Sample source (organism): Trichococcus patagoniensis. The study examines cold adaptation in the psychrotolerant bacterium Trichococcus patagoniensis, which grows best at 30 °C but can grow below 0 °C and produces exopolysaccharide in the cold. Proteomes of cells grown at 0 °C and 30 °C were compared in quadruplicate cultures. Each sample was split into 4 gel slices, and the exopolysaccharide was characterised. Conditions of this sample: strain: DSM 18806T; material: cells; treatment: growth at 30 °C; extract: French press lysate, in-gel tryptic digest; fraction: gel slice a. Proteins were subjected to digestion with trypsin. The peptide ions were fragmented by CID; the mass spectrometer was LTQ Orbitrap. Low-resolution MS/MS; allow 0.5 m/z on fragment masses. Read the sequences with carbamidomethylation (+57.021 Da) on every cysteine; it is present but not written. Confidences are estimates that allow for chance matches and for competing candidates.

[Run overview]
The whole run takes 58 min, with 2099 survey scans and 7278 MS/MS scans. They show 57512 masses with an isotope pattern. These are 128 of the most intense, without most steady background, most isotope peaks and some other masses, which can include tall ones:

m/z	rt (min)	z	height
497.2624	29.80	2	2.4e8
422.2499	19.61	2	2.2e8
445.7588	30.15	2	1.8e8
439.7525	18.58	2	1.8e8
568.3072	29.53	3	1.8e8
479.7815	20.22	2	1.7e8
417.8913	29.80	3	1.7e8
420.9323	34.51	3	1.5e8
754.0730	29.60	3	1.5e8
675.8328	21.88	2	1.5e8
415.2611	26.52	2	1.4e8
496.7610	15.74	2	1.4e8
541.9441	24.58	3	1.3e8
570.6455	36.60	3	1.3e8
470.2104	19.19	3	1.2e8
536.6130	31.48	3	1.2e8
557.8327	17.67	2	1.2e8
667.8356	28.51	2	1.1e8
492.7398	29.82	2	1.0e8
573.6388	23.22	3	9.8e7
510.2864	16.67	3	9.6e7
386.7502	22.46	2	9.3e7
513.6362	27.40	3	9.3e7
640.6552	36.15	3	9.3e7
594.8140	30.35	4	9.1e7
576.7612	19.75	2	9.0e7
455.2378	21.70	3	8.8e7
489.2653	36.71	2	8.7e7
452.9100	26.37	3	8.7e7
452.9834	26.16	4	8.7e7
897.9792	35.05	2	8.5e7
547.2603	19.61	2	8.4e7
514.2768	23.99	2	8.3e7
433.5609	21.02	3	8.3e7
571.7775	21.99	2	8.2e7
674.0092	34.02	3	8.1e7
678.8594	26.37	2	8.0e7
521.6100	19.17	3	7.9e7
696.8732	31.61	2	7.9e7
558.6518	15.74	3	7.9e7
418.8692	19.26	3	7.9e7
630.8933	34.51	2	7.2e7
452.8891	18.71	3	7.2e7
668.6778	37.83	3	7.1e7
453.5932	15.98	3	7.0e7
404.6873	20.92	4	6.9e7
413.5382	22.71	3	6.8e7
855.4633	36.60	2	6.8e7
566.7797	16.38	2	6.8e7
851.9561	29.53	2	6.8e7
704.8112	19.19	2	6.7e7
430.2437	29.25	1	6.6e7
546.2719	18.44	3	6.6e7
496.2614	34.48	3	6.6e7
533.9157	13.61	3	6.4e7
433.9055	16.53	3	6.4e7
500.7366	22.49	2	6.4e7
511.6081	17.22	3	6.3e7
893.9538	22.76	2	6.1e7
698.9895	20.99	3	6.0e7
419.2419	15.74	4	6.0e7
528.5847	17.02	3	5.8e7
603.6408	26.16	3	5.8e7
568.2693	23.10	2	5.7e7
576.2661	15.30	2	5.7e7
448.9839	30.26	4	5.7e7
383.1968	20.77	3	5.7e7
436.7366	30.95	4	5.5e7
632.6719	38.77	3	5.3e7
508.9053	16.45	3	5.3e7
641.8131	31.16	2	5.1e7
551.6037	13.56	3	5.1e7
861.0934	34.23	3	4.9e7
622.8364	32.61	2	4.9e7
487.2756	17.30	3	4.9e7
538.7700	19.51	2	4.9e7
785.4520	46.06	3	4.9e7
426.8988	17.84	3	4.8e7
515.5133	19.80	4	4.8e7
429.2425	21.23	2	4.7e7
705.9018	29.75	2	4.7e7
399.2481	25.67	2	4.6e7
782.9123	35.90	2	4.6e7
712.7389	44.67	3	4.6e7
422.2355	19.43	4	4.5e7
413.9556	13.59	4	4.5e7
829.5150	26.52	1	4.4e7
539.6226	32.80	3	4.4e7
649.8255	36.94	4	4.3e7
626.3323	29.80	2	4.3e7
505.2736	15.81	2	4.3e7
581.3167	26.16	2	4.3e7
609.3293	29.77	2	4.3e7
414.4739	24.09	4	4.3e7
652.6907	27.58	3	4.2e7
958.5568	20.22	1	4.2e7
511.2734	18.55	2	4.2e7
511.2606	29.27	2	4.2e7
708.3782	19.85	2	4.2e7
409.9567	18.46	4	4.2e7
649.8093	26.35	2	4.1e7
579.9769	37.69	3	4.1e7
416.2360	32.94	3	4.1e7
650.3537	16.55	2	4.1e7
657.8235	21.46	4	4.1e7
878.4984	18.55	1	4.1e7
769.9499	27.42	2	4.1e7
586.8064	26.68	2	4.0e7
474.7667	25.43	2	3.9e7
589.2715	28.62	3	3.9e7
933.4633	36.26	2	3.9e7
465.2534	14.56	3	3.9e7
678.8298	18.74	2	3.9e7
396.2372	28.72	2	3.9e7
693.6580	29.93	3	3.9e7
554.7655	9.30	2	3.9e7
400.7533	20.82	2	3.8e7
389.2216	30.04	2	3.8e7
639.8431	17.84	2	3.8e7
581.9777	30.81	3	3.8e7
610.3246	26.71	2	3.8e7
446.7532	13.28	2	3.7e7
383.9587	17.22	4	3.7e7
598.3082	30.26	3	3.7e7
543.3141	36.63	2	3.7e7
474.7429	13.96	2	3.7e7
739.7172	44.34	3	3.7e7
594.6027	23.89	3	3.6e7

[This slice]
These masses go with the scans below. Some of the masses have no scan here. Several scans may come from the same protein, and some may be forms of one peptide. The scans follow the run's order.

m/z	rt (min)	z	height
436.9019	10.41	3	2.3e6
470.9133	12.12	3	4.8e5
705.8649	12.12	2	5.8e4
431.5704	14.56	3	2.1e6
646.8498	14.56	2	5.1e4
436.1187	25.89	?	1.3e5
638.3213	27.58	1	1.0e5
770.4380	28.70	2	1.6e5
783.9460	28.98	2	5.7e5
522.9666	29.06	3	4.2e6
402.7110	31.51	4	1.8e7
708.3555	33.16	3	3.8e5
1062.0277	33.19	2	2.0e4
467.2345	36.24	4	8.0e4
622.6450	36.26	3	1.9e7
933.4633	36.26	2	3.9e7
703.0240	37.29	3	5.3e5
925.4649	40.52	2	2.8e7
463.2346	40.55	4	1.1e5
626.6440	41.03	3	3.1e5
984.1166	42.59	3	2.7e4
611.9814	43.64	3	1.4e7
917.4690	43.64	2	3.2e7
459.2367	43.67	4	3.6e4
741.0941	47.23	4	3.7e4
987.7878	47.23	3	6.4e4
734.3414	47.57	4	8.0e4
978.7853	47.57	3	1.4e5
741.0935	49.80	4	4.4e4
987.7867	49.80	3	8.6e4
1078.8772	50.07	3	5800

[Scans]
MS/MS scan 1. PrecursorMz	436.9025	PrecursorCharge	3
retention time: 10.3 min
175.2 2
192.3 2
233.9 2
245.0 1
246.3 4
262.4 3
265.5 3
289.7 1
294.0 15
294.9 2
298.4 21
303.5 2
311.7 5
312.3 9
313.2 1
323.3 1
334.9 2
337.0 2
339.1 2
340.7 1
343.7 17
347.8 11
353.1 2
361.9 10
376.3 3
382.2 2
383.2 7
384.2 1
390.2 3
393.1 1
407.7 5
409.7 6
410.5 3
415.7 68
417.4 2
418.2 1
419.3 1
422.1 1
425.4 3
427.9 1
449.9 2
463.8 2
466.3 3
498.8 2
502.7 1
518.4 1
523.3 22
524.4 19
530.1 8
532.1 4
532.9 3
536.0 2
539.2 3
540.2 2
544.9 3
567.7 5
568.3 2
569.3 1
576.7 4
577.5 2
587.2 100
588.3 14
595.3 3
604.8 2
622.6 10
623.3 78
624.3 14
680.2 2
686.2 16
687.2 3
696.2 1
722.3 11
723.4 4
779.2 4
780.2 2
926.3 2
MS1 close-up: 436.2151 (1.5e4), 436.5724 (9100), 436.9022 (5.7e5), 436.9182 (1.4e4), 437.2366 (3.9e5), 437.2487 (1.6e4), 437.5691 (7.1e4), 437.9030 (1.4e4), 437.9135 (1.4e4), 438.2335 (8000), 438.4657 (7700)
Candidate: GVRPNVVGM[Oxidation]HAR
Est. probability: 99%
From: Aldehyde-alcohol dehydrogenase (C8U37_1337, A0A2T5I843)
Assigned peaks:
246.3: y_2 +AR
383.2: y_3 +H
530.1: y_4 +M[Oxidation]
587.2: y_5 +G
294.0: y_5 2+
686.2: y_6 +V
343.7: y_6 2+
498.8: y_9 2+ +PNV
576.7: y_10 2+ +R
623.3: b_6
312.3: b_6 2+
722.3: b_7 +V
361.9: b_7 2+
390.2: b_8 2+ +G
523.3: b_10-H2O 2+
384.2: y_3 isotope
588.3: y_5 isotope
624.3: b_6 isotope
687.2: y_6 isotope
723.4: b_7 isotope

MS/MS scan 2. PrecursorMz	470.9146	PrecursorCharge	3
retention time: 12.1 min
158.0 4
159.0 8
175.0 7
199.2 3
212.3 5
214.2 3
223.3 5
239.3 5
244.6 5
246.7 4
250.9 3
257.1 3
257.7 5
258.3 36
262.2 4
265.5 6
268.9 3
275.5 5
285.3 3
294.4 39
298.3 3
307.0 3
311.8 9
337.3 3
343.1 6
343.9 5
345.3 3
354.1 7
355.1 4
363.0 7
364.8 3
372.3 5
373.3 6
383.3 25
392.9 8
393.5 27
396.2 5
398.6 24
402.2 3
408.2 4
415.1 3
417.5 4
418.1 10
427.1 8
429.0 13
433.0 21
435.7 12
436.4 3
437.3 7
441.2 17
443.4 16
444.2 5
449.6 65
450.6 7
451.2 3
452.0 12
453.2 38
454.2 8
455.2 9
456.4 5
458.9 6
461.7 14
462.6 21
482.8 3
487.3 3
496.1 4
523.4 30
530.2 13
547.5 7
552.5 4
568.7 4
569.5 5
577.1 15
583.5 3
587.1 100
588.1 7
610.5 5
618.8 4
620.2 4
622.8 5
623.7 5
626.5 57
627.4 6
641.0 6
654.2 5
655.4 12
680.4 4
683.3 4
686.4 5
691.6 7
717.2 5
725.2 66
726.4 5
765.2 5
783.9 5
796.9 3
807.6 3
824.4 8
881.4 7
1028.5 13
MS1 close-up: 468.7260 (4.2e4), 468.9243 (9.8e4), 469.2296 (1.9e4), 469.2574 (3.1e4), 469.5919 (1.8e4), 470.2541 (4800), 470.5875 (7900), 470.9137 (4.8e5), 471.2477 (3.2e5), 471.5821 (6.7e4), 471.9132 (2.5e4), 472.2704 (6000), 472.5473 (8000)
Relative to scan 1, the neutral mass is about 102.04 Da heavier. Shared peaks include that scan's y_3, y_4, y_5, y_5 2+, y_6 and y_10 2+. Moved by the same mass, divided by the ion's charge: scan 1's b_6 to 725.2 (b_7 here), b_7 to 824.4 (b_8 here), b_8 2+ to 441.2 (b_9 2+ here).
Candidate: TGVRPN[Deamidated]VVGM[Oxidation]HAR
Est. probability: 95%
From: Aldehyde-alcohol dehydrogenase (C8U37_1337, A0A2T5I843)
Assigned peaks:
175.0: y_1 +R
383.3: y_3 +HA
530.2: y_4 +M[Oxidation]
587.1: y_5 +G
294.4: y_5 2+
686.4: y_6 +V
393.5: y_7 2+ +V
577.1: y_10 2+ +RPN[Deamidated]
418.1: y_11 3+ +V
655.4: y_12 2+ +G
159.0: b_2 +TG
258.3: b_3 +V
725.2: b_7
824.4: b_8 +V
881.4: b_9 +G
441.2: b_9 2+
1028.5: b_10 +M[Oxidation]
626.5: b_6 or y_11 2+
588.1: y_5 isotope
726.4: b_7 isotope

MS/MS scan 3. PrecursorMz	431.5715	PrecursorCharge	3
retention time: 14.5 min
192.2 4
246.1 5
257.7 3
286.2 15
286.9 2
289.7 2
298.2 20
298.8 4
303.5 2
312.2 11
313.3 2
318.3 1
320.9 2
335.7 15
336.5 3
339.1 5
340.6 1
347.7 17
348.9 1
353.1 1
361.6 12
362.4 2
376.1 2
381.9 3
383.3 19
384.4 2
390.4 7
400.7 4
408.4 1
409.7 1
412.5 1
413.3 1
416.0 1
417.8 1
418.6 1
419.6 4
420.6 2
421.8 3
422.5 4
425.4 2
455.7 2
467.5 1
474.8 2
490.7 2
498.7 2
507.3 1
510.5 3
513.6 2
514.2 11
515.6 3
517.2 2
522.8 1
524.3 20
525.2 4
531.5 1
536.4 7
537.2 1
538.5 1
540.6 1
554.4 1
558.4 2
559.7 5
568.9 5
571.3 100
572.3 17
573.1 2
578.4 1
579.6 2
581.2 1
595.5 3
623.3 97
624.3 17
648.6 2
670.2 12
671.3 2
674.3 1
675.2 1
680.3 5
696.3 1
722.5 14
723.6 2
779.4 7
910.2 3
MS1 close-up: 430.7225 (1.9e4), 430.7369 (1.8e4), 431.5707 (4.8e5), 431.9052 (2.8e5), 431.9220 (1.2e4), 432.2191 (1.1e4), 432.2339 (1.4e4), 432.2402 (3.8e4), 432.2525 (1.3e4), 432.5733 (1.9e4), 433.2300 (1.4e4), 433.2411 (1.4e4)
Relative to scan 1, the neutral mass is about 15.99 Da lighter. The peaks in common include scan 1's b_6, b_6 2+, b_7, b_7 2+, b_8 2+, y_2 and y_3. Shifted by that mass, divided by the ion's charge: that scan's y_4 to 514.2, y_5 to 571.3, y_5 2+ to 286.2, y_6 to 670.2, y_6 2+ to 335.7.
Candidate: GVRPNVVGMHAR
Est. probability: 99%
From: Aldehyde-alcohol dehydrogenase (C8U37_1337, A0A2T5I843)
Assigned peaks:
246.1: y_2 +AR
383.3: y_3 +H
192.2: y_3 2+
514.2: y_4 +M
257.7: y_4 2+
571.3: y_5 +G
286.2: y_5 2+
670.2: y_6 +V
335.7: y_6 2+
568.9: y_10 2+
623.3: b_6
312.2: b_6 2+
722.5: b_7 +V
361.6: b_7 2+
779.4: b_8 +G
390.4: b_8 2+
455.7: b_9 2+ +M
524.3: b_5 or b_10 2+
384.4: y_3 isotope
572.3: y_5 isotope
624.3: b_6 isotope
671.3: y_6 isotope
723.6: b_7 isotope

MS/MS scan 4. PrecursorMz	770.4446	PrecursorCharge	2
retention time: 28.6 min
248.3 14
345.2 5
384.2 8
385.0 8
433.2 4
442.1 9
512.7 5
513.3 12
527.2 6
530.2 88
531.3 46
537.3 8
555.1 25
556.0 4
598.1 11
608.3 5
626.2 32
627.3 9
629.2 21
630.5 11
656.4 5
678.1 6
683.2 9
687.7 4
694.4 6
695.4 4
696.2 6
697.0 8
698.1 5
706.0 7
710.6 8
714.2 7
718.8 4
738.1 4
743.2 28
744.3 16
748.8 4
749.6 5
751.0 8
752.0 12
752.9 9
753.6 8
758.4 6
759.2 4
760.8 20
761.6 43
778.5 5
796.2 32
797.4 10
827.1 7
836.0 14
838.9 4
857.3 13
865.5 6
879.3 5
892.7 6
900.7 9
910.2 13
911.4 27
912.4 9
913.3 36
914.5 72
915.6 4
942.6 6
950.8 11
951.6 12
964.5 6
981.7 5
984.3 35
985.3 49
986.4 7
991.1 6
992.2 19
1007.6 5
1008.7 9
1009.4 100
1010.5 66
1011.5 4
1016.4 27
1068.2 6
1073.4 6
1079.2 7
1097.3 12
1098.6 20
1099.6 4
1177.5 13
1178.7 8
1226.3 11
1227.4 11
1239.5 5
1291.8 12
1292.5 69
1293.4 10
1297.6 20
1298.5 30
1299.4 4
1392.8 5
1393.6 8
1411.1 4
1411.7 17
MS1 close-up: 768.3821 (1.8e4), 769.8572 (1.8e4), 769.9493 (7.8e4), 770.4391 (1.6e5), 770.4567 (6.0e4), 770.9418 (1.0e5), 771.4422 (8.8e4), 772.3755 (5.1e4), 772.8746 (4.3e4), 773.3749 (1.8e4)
Candidate: KIAELAGLN[Deamidated]VPANTK
Est. probability: 75%
Other contenders: KIAELAGLNVPAN[Deamidated]TK (confidence 20%)
From: Aldehyde-alcohol dehydrogenase (C8U37_1337, A0A2T5I843)
Assigned peaks (first sequence):
248.3: y_2 +TK
433.2: y_4 +AN
530.2: y_5 +P
629.2: y_6 +V
857.3: y_8 +LN[Deamidated]
914.5: y_9 +G
985.3: y_10 +A
1098.6: y_11 +L
1298.5: y_13 +AE
1411.7: y_14 +I
442.1: b_4
555.1: b_5 +L
626.2: b_6 +A
683.2: b_7 +G
796.2: b_8 +L
911.4: b_9 +N[Deamidated]
1292.5: b_13
537.3: b_5-H2O
608.3: b_6-H2O
778.5: b_8-H2O
527.2: a_5
598.1: a_6
761.6: precursor-H2O 2+
556.0: b_5 isotope
627.3: b_6 isotope
797.4: b_8 isotope
912.4: b_9 isotope
915.6: y_9 isotope
986.4: y_10 isotope
1099.6: y_11 isotope
1293.4: b_13 isotope
1299.4: y_13 isotope

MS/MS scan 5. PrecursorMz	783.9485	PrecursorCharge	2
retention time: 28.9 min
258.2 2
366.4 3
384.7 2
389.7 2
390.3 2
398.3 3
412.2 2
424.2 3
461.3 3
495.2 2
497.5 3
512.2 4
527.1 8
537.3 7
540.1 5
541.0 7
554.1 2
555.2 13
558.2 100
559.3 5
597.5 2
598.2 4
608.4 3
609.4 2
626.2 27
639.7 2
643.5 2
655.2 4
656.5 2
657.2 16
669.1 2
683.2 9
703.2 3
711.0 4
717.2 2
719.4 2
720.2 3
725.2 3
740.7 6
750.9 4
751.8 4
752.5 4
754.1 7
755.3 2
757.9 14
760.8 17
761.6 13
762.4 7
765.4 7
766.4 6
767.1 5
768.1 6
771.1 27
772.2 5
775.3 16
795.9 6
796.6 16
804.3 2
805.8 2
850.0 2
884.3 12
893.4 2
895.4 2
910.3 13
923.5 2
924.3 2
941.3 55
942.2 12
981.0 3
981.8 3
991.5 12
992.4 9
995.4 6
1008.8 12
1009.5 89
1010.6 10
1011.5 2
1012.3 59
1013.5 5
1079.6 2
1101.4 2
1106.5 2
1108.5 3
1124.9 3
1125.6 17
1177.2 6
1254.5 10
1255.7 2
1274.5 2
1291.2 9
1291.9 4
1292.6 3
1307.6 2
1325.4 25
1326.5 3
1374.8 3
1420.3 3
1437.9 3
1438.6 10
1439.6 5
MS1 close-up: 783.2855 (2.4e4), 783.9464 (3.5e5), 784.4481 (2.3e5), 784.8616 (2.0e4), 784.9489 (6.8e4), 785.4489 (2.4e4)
Candidate: KIAELAGLNVPANT[Formyl]K
Est. probability: 90%
From: Aldehyde-alcohol dehydrogenase (C8U37_1337, A0A2T5I843)
Assigned peaks:
461.3: y_4
558.2: y_5 +P
657.2: y_6 +V
771.1: y_7 +N
884.3: y_8 +L
941.3: y_9 +G
1012.3: y_10 +A
1125.6: y_11 +L
1254.5: y_12 +E
1325.4: y_13 +A
1438.6: y_14 +I
555.2: b_5
626.2: b_6 +A
683.2: b_7 +G
910.3: b_9 +LN
1009.5: b_10 +V
1106.5: b_11 +P
540.1: y_5-H2O
995.4: y_10-NH3
1108.5: y_11-NH3
1307.6: y_13-H2O
424.2: b_4-H2O
537.3: b_5-H2O
893.4: b_9-NH3
991.5: b_10-H2O
1274.5: b_13-NH3
527.1: a_5
598.2: a_6
559.3: y_5 isotope
772.2: y_7 isotope
942.2: y_9 isotope
1010.6: b_10 isotope
1326.5: y_13 isotope
1439.6: y_14 isotope

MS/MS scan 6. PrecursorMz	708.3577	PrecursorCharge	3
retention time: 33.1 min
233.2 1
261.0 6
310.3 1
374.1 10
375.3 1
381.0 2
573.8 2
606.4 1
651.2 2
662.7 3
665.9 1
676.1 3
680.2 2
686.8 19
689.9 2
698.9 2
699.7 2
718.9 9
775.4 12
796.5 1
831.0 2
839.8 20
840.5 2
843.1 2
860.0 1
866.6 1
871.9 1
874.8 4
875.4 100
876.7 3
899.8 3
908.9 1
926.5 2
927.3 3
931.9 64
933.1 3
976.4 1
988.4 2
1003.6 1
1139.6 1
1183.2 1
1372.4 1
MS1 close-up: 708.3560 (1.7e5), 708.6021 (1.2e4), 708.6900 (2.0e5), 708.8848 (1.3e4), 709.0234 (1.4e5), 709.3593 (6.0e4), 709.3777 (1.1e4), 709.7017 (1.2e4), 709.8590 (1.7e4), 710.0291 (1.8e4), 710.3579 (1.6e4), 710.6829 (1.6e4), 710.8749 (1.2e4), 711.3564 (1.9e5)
Candidate: M[Oxidation]LIAELPGVGAEYPM[Oxidation]SREK
Est. probability: 99%
From: Aldehyde-alcohol dehydrogenase (C8U37_1337, A0A2T5I843)
Assigned peaks:
718.9: y_13 2+
775.4: y_14 2+ +L
839.8: y_15 2+ +E
875.4: y_16 2+ +A
931.9: y_17 2+ +I
261.0: b_2 +M[Oxidation]L
374.1: b_3 +I
375.3: b_3 isotope

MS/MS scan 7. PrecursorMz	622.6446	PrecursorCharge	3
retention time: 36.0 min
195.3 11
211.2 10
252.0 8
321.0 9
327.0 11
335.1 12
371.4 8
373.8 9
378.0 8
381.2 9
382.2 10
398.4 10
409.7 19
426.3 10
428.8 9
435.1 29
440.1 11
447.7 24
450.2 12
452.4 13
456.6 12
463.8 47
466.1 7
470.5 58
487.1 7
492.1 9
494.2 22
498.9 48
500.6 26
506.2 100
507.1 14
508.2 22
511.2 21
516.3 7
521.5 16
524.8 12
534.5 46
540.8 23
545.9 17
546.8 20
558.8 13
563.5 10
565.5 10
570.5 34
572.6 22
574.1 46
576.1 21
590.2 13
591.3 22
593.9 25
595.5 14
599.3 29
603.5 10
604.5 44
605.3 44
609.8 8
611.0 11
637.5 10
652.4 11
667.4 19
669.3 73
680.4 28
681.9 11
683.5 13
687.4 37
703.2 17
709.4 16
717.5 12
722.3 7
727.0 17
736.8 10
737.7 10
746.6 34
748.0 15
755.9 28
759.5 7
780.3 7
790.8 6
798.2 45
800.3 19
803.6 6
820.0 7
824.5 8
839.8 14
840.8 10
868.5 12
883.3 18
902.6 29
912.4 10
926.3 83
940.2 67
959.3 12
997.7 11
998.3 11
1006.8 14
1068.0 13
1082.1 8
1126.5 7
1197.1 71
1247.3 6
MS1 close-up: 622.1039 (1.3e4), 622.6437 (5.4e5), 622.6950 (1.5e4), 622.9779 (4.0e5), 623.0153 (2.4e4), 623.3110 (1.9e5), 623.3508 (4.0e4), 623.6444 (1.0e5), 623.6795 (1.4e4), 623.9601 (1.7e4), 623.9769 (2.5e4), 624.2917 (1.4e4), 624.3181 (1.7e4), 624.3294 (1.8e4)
Candidate: M[Oxidation]LIAELPGVGAEYPM[Oxidation]SR
Est. probability: 99%
From: Aldehyde-alcohol dehydrogenase (C8U37_1337, A0A2T5I843)
Assigned peaks:
506.2: y_4
669.3: y_5 +Y
798.2: y_6 +E
926.3: y_8 +GA
463.8: y_8 2+
746.6: y_14 2+
803.6: y_15 2+ +I
574.1: b_5
687.4: b_6 +L
940.2: b_9 +PGV
470.5: b_9 2+
498.9: b_10 2+ +G
534.5: b_11 2+ +A
599.3: b_12 2+ +E
780.3: y_6-H2O
590.2: y_11 2+ or b_12-H2O 2+
507.1: y_4 isotope

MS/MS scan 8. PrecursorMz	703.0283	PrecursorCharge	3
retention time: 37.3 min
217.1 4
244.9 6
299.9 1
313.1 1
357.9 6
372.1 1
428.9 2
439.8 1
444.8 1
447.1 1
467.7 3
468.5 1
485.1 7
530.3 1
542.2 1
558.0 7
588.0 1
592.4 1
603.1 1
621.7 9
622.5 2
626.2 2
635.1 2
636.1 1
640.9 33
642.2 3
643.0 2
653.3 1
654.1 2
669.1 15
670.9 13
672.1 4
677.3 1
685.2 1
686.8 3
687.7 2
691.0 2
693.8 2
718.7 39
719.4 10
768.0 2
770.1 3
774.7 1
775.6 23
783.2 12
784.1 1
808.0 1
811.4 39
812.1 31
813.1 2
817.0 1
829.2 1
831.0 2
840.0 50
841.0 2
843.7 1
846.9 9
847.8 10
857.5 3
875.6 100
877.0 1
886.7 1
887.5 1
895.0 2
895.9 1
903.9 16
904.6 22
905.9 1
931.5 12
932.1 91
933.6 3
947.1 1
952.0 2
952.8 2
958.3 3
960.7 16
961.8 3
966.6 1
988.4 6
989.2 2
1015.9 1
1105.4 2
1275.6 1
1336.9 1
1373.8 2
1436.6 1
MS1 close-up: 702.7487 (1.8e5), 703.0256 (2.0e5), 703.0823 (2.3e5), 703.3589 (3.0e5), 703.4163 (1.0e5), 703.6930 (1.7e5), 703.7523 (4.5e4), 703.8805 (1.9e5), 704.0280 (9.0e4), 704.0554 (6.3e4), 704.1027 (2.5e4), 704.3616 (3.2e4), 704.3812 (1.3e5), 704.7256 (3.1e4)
Compared with scan 6, this peptide measures about 15.99 Da lighter. The peaks in common include scan 6's y_13 2+, y_14 2+, y_15 2+, y_16 2+ and y_17 2+. Moved by the same mass: scan 6's b_2 to 244.9, b_3 to 357.9.
Candidate: MLIAELPGVGAEYPM[Oxidation]SREK
Est. probability: 99%
From: Aldehyde-alcohol dehydrogenase (C8U37_1337, A0A2T5I843)
Assigned peaks:
718.7: y_13 2+
775.6: y_14 2+ +L
840.0: y_15 2+ +E
875.6: y_16 2+ +A
932.1: y_17 2+ +I
621.7: y_17 3+
988.4: y_18 2+ +L
244.9: b_2 +ML
357.9: b_3 +I
428.9: b_4 +A
558.0: b_5 +E
670.9: b_6 +L

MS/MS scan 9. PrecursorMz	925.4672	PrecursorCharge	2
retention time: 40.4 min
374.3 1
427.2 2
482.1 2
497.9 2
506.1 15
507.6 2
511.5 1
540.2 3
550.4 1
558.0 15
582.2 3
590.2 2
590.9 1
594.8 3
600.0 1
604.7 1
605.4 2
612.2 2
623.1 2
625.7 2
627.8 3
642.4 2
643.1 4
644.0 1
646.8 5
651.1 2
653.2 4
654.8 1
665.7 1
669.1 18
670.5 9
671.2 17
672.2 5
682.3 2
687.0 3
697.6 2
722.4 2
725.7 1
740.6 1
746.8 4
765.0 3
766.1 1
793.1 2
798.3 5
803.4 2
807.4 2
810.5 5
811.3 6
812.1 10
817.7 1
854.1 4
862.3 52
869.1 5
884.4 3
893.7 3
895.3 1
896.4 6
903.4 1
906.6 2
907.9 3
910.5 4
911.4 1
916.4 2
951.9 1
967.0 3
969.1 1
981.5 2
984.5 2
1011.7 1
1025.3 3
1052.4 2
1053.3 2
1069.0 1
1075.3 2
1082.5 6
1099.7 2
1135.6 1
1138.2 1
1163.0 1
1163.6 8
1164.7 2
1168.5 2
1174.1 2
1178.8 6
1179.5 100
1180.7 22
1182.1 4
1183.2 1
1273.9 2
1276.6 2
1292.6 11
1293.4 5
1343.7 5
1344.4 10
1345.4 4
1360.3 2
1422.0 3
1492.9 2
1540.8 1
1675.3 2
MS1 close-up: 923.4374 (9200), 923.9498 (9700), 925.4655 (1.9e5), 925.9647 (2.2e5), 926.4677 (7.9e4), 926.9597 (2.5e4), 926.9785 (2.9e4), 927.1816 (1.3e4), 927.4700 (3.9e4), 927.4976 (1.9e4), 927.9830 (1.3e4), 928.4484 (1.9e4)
Relative to scan 7, the neutral mass is about 15.99 Da lighter. Shared peaks include scan 7's y_4, y_5, y_6, y_14 2+ and y_15 2+. Shifted by that mass: scan 7's b_5 to 558.0, b_6 to 671.2.
Candidate: MLIAELPGVGAEYPM[Oxidation]SR
Est. probability: 99%
From: Aldehyde-alcohol dehydrogenase (C8U37_1337, A0A2T5I843)
Assigned peaks:
506.1: y_4
669.1: y_5 +Y
798.3: y_6 +E
869.1: y_7 +A
1025.3: y_9 +VG
1082.5: y_10 +G
1179.5: y_11 +P
1292.6: y_12 +L
646.8: y_12 2+
746.8: y_14 2+ +AE
803.4: y_15 2+ +I
558.0: b_5
671.2: b_6 +L
1052.4: b_11
1344.4: b_13 +EY
651.1: y_5-H2O
540.2: b_5-H2O
653.2: b_6-H2O
807.4: b_8-H2O
1163.6: b_12-H2O
643.1: a_6
896.4: a_9
916.4: precursor-H2O 2+
672.2: b_6 isotope
1053.3: b_11 isotope
1164.7: b_12-H2O isotope
1293.4: y_12 isotope
1345.4: b_13 isotope

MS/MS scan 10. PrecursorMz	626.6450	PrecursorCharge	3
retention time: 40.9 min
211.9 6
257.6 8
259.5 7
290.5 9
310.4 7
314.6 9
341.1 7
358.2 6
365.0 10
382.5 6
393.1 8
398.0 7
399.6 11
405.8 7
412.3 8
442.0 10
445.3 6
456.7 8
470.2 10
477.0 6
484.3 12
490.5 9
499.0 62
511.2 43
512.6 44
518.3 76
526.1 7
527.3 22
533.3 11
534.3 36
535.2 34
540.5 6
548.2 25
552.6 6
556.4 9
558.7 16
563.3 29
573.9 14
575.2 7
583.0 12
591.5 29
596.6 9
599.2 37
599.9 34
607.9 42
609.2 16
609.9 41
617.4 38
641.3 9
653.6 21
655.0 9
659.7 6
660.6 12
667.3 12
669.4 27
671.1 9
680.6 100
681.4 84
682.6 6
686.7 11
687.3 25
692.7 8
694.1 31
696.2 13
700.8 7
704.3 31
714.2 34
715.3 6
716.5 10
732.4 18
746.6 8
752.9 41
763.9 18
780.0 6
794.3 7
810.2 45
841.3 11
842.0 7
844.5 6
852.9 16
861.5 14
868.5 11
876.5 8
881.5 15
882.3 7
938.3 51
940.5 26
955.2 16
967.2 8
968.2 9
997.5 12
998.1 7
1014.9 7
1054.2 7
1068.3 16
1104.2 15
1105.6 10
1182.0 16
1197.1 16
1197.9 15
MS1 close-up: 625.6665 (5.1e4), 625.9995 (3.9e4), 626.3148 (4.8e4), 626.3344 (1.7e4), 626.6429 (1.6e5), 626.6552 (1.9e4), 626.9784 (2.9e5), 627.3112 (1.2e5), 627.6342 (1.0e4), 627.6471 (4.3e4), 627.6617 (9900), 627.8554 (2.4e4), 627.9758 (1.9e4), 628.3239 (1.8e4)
Relative to scan 7, this peptide measures about 12.00 Da heavier. Recurring here: scan 7's b_6, b_9, b_10 2+ and b_12 2+. Moved by the same mass, divided by the ion's charge: that scan's y_4 to 518.3, y_6 to 810.2, y_8 to 938.3, y_14 2+ to 752.9.
Candidate: M[Oxidation]LIAELPGVGAEYPMS[Formyl]R
Est. probability: 80%
From: Aldehyde-alcohol dehydrogenase (C8U37_1337, A0A2T5I843), if the peptide is right
Assigned peaks:
518.3: y_4
341.1: y_5 2+ +Y
810.2: y_6 +E
405.8: y_6 2+
881.5: y_7 +A
938.3: y_8 +G
548.2: y_10 2+ +GV
596.6: y_11 2+ +P
752.9: y_14 2+ +AEL
445.3: b_4
687.3: b_6 +EL
841.3: b_8 +PG
940.5: b_9 +V
997.5: b_10 +G
499.0: b_10 2+
599.2: b_12 2+ +AE
680.6: b_13 2+ +Y
669.4: b_6-H2O
412.3: b_8-H2O 2+
882.3: y_7 isotope

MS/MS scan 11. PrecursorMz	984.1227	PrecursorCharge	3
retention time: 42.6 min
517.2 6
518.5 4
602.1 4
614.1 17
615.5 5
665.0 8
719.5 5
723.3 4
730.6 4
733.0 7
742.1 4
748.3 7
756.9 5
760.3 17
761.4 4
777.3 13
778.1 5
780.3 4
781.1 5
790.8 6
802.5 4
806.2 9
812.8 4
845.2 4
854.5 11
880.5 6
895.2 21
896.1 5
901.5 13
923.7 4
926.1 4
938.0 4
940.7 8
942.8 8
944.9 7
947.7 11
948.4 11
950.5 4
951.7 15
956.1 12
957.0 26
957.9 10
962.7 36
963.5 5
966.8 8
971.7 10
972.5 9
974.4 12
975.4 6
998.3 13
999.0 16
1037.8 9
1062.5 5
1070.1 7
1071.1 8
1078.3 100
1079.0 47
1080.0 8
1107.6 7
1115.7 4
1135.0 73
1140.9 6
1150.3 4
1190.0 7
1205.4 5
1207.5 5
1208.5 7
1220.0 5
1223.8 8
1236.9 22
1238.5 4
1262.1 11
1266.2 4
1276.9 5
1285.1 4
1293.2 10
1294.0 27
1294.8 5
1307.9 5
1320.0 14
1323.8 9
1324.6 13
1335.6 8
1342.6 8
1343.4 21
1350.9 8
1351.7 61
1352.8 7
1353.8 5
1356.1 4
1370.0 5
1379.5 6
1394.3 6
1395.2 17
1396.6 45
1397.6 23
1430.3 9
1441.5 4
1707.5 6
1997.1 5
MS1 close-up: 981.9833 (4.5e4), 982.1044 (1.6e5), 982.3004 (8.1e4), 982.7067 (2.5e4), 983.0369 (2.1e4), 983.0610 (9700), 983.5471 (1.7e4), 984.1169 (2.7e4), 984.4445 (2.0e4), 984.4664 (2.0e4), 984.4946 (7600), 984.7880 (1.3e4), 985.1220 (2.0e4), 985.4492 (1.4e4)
Candidate: no confident match

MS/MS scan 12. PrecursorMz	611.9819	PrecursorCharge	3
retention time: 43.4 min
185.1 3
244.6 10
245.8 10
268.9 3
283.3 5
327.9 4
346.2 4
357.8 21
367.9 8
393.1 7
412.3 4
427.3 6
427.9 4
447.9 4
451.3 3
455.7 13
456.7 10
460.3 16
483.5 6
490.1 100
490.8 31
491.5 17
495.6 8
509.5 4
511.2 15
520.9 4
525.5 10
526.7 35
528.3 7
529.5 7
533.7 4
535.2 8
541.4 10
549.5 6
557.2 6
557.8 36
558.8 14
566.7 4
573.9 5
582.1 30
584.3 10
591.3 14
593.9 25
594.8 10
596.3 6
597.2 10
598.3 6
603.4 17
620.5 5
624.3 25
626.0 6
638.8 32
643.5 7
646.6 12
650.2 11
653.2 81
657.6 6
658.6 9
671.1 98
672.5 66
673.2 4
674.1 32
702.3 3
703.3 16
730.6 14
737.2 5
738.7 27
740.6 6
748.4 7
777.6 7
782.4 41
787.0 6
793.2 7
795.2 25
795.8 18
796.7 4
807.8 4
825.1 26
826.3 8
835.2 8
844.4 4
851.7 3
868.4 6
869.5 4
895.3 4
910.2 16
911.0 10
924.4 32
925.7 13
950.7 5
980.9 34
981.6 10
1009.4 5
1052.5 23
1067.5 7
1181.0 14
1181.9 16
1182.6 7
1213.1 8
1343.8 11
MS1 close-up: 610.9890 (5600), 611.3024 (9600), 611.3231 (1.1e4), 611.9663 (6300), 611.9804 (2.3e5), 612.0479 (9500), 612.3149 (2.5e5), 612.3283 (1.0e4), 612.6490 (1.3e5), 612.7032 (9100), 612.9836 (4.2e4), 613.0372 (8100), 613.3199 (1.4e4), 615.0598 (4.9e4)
Compared with scan 9, this peptide measures about 16.00 Da lighter. The peaks in common include scan 9's b_6 and b_11. Shifted by that mass, divided by the ion's charge: that scan's y_4 to 490.1, y_5 to 653.2, y_6 to 782.4, y_9 to 1009.4, y_12 2+ to 638.8.
Candidate: MLIAELPGVGAEYPMSR
Est. probability: 99%
From: Aldehyde-alcohol dehydrogenase (C8U37_1337, A0A2T5I843)
Assigned peaks:
393.1: y_3 +MSR
490.1: y_4 +P
653.2: y_5 +Y
782.4: y_6 +E
910.2: y_8 +GA
455.7: y_8 2+
1009.4: y_9 +V
533.7: y_10 2+ +G
582.1: y_11 2+ +P
638.8: y_12 2+ +L
703.3: y_13 2+ +E
738.7: y_14 2+ +A
795.2: y_15 2+ +I
671.1: b_6
924.4: b_9 +PGV
491.5: b_10 2+ +G
1052.5: b_11 +A
526.7: b_11 2+
591.3: b_12 2+ +E
672.5: b_13 2+ +Y
835.2: y_7-H2O

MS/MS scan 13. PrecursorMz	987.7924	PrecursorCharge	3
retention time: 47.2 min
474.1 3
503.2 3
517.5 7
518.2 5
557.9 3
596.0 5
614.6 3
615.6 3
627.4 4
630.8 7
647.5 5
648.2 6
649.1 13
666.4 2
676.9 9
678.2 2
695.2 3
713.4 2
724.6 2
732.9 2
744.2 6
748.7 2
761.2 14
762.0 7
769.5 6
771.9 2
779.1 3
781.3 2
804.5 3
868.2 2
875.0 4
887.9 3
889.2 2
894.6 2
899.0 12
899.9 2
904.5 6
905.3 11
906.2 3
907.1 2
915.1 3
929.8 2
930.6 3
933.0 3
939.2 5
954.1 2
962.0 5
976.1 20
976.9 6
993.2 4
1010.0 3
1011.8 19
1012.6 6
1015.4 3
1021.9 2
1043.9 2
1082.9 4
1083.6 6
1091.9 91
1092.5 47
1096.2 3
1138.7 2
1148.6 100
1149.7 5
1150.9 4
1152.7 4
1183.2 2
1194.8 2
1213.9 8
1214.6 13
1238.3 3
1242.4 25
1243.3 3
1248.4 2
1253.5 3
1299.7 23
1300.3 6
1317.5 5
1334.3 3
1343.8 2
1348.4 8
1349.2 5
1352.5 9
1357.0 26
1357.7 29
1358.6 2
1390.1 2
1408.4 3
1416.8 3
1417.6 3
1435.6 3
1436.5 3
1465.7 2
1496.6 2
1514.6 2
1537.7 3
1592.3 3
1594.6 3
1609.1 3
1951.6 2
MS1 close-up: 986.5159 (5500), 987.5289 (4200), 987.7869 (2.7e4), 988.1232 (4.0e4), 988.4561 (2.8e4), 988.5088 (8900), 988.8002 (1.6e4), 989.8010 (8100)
Candidate: TFDNGMICASEQAAIVDS[Formyl]EIYDEVKK
Est. probability: 85%
From: Aldehyde-alcohol dehydrogenase (C8U37_1337, A0A2T5I843)
Assigned peaks:
781.3: y_6
894.6: y_7 +I
1138.7: y_9 +S[Formyl]E
1253.5: y_10 +D
1352.5: y_11 +V
676.9: y_11 2+
1465.7: y_12 +I
804.5: y_14 2+ +AA
933.0: y_16 2+ +EQ
976.1: y_17 2+ +S
1011.8: y_18 2+ +A
1091.9: y_19 2+ +C
1148.6: y_20 2+ +I
1242.4: y_22 2+ +GM
1299.7: y_23 2+ +N
1357.0: y_24 2+ +D
905.3: y_24 3+
666.4: b_6
939.2: b_8 +IC
713.4: b_13 2+
1496.6: b_14 +A
649.1: b_6-NH3
761.2: b_7-H2O

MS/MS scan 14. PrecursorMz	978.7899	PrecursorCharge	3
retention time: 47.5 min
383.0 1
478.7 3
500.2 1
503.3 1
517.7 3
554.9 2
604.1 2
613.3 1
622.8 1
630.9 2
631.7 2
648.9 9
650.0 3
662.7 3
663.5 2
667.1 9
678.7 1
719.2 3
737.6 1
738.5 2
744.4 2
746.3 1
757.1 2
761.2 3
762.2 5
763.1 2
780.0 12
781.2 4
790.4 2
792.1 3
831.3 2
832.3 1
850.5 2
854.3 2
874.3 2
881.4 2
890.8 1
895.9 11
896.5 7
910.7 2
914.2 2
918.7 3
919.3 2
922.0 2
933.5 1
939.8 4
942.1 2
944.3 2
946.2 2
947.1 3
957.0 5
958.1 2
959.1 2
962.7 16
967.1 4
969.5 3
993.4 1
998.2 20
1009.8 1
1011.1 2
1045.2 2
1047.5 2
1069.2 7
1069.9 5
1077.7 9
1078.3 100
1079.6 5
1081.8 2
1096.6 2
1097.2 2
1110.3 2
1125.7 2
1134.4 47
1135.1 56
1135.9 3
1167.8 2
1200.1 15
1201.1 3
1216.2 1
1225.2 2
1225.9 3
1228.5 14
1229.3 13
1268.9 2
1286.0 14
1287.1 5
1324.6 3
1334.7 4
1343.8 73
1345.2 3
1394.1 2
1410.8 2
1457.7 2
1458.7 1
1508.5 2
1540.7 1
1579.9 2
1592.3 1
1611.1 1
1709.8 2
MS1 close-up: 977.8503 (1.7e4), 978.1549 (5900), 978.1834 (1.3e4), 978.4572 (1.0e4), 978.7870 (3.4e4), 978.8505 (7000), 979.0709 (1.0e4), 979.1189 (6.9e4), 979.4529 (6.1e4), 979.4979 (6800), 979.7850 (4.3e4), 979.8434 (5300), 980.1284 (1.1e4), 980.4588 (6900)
Compared with scan 13, this peptide measures about 27.01 Da lighter. Shifted by that mass, divided by the ion's charge: that scan's y_17 2+ to 962.7, y_18 2+ to 998.2, y_19 2+ to 1078.3, y_22 2+ to 1228.5, y_23 2+ to 1286.0.
Candidate: TFDN[Deamidated]GMICASEQAAIVDSEIYDEVKK
Est. probability: 98%
From: Aldehyde-alcohol dehydrogenase (C8U37_1337, A0A2T5I843)
Assigned peaks:
1324.6: y_11
662.7: y_11 2+
918.7: y_16 2+
962.7: y_17 2+ +S
998.2: y_18 2+ +A
1078.3: y_19 2+ +C
1134.4: y_20 2+ +I
1200.1: y_21 2+ +M
1228.5: y_22 2+ +G
1286.0: y_23 2+ +N[Deamidated]
1343.8: y_24 2+ +D
895.9: y_24 3+
667.1: b_6
780.0: b_7 +I
648.9: b_6-H2O
762.2: b_7-H2O
763.1: b_7-H2O isotope

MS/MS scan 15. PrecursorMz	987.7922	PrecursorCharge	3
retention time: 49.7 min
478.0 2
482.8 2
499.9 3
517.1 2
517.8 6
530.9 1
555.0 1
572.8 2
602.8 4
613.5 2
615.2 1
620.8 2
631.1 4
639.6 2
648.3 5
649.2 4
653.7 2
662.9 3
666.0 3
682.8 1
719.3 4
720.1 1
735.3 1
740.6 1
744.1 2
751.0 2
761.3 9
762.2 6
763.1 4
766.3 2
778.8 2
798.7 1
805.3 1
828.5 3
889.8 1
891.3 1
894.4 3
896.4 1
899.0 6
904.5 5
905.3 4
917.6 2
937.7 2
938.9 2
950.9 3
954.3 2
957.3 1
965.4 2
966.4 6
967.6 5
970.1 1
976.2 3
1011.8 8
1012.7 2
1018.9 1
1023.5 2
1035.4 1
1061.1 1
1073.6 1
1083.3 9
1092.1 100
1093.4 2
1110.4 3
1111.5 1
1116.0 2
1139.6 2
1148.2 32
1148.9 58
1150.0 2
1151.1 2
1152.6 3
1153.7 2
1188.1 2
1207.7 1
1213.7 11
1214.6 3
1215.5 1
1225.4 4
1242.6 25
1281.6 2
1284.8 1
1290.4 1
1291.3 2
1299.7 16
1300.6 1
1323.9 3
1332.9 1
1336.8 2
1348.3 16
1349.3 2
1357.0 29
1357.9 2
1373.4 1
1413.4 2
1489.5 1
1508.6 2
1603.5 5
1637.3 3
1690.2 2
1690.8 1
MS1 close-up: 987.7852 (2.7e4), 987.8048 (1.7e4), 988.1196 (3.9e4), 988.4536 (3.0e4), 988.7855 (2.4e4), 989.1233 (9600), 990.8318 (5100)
Same precursor as scan 13, but 3 min later. A modification may sit on another residue here, which would move the fragments between the two sites. Recurring here: scan 13's y_7, y_19 2+, y_20 2+, y_22 2+, y_23 2+ and y_24 2+.
Candidate: TFDNGMICAS[Formyl]EQAAIVDSEIYDEVKK
Est. probability: 85%
From: Aldehyde-alcohol dehydrogenase (C8U37_1337, A0A2T5I843)
Assigned peaks:
894.4: y_7
1110.4: y_9 +SE
1225.4: y_10 +D
662.9: y_11 2+ +V
1508.6: y_13 +AI
1092.1: y_19 2+
1148.9: y_20 2+ +I
1213.7: y_21 2+ +M
1242.6: y_22 2+ +G
1299.7: y_23 2+ +N
1357.0: y_24 2+ +D
1348.3: y_24-H2O 2+
648.3: b_6-H2O
761.3: b_7-H2O
1083.3: y_19-H2O 2+ or y_19-NH3 2+
1111.5: y_9 isotope

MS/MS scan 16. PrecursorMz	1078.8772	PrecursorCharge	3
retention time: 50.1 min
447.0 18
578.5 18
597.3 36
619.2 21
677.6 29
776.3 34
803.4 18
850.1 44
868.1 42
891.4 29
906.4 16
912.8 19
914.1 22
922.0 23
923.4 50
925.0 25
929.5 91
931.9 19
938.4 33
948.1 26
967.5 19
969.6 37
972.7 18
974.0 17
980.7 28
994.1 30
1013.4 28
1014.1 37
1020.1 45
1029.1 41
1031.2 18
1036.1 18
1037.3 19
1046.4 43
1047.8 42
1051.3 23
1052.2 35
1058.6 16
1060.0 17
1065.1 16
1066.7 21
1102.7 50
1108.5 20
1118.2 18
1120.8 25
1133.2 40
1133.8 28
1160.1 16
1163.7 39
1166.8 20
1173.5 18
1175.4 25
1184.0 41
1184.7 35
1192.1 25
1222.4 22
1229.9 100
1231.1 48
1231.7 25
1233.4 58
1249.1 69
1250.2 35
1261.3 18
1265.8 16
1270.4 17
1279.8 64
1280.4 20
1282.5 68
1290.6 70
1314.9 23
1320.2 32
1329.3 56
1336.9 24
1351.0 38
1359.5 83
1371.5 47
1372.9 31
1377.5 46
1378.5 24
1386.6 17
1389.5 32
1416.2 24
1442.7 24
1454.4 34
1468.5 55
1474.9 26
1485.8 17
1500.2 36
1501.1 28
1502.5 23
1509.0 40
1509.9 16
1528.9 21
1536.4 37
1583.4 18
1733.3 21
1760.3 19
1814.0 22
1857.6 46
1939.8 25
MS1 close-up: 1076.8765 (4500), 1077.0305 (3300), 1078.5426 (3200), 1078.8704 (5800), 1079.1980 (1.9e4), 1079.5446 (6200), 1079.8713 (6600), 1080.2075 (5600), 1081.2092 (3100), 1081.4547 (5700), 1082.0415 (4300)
Candidate: EFQLHNVYFAKPEEIQQLEDVVMNDAK
Est. probability: 90%
From: Aldehyde-alcohol dehydrogenase (C8U37_1337, A0A2T5I843)
Assigned peaks:
447.0: y_4
776.3: y_7 +VVM
1020.1: y_9 +ED
1133.2: y_10 +L
1261.3: y_11 +Q
1389.5: y_12 +Q
1502.5: y_13 +I
1857.6: y_16 +PEE
929.5: y_16 2+
1029.1: y_18 2+ +AK
1102.7: y_19 2+ +F
1184.0: y_20 2+ +Y
1233.4: y_21 2+ +V
1290.6: y_22 2+ +N
906.4: y_23 3+ +H
868.1: b_7
1031.2: b_8 +Y
1249.1: b_10 +FA
1377.5: b_11 +K
923.4: b_15 2+
1051.3: b_17 2+ +QQ
1229.9: b_20 2+ +LED
1279.8: b_21 2+ +V
1329.3: b_22 2+ +V
1509.0: b_25 2+ +MND
1270.4: b_21-H2O 2+
1359.5: y_23 2+ or b_11-H2O
1250.2: b_10 isotope
1378.5: b_11 isotope

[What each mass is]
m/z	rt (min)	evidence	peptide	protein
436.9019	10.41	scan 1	GVRPNVVGM[Oxidation]HAR	Aldehyde-alcohol dehydrogenase (A0A2T5I843)
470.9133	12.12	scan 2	TGVRPN[Deamidated]VVGM[Oxidation]HAR	Aldehyde-alcohol dehydrogenase (A0A2T5I843)
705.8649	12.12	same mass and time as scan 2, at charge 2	TGVRPN[Deamidated]VVGM[Oxidation]HAR	Aldehyde-alcohol dehydrogenase (A0A2T5I843)
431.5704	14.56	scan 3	GVRPNVVGMHAR	Aldehyde-alcohol dehydrogenase (A0A2T5I843)
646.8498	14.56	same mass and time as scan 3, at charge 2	GVRPNVVGMHAR	Aldehyde-alcohol dehydrogenase (A0A2T5I843)
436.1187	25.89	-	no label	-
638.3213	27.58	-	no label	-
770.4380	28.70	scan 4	KIAELAGLN[Deamidated]VPANTK (site uncertain)	Aldehyde-alcohol dehydrogenase (A0A2T5I843)
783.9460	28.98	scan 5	KIAELAGLNVPANT[Formyl]K	Aldehyde-alcohol dehydrogenase (A0A2T5I843)
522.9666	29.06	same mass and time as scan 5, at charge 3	KIAELAGLNVPANT[Formyl]K	Aldehyde-alcohol dehydrogenase (A0A2T5I843)
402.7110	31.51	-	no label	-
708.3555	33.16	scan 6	M[Oxidation]LIAELPGVGAEYPM[Oxidation]SREK	Aldehyde-alcohol dehydrogenase (A0A2T5I843)
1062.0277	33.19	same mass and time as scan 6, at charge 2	M[Oxidation]LIAELPGVGAEYPM[Oxidation]SREK	Aldehyde-alcohol dehydrogenase (A0A2T5I843)
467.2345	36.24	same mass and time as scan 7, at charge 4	M[Oxidation]LIAELPGVGAEYPM[Oxidation]SR	Aldehyde-alcohol dehydrogenase (A0A2T5I843)
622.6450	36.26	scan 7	M[Oxidation]LIAELPGVGAEYPM[Oxidation]SR	Aldehyde-alcohol dehydrogenase (A0A2T5I843)
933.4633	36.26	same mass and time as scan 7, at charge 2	M[Oxidation]LIAELPGVGAEYPM[Oxidation]SR	Aldehyde-alcohol dehydrogenase (A0A2T5I843)
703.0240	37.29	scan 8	MLIAELPGVGAEYPM[Oxidation]SREK	Aldehyde-alcohol dehydrogenase (A0A2T5I843)
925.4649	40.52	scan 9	MLIAELPGVGAEYPM[Oxidation]SR	Aldehyde-alcohol dehydrogenase (A0A2T5I843)
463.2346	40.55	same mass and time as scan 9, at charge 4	MLIAELPGVGAEYPM[Oxidation]SR	Aldehyde-alcohol dehydrogenase (A0A2T5I843)
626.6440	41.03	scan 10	M[Oxidation]LIAELPGVGAEYPMS[Formyl]R (uncertain)	Aldehyde-alcohol dehydrogenase (A0A2T5I843), if the peptide is right
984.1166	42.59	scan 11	no label	-
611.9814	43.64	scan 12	MLIAELPGVGAEYPMSR	Aldehyde-alcohol dehydrogenase (A0A2T5I843)
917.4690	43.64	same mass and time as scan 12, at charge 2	MLIAELPGVGAEYPMSR	Aldehyde-alcohol dehydrogenase (A0A2T5I843)
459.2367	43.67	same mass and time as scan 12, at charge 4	MLIAELPGVGAEYPMSR	Aldehyde-alcohol dehydrogenase (A0A2T5I843)
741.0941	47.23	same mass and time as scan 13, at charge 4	TFDNGMICASEQAAIVDS[Formyl]EIYDEVKK	Aldehyde-alcohol dehydrogenase (A0A2T5I843)
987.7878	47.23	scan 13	TFDNGMICASEQAAIVDS[Formyl]EIYDEVKK	Aldehyde-alcohol dehydrogenase (A0A2T5I843)
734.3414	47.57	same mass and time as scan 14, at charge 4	TFDN[Deamidated]GMICASEQAAIVDSEIYDEVKK	Aldehyde-alcohol dehydrogenase (A0A2T5I843)
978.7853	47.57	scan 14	TFDN[Deamidated]GMICASEQAAIVDSEIYDEVKK	Aldehyde-alcohol dehydrogenase (A0A2T5I843)
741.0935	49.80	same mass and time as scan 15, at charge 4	TFDNGMICAS[Formyl]EQAAIVDSEIYDEVKK	Aldehyde-alcohol dehydrogenase (A0A2T5I843)
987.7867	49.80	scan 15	TFDNGMICAS[Formyl]EQAAIVDSEIYDEVKK	Aldehyde-alcohol dehydrogenase (A0A2T5I843)
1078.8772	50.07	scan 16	EFQLHNVYFAKPEEIQQLEDVVMNDAK	Aldehyde-alcohol dehydrogenase (A0A2T5I843)

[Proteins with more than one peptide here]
- Scans 1, 2, 3, 4, 5, 6, 7, 8, 9, 12, 13, 14, 15 and 16: 7 peptides of Aldehyde-alcohol dehydrogenase (C8U37_1337, A0A2T5I843). These scans cover residues 251-350 of its 867 residues. Scan 10 may belong here too.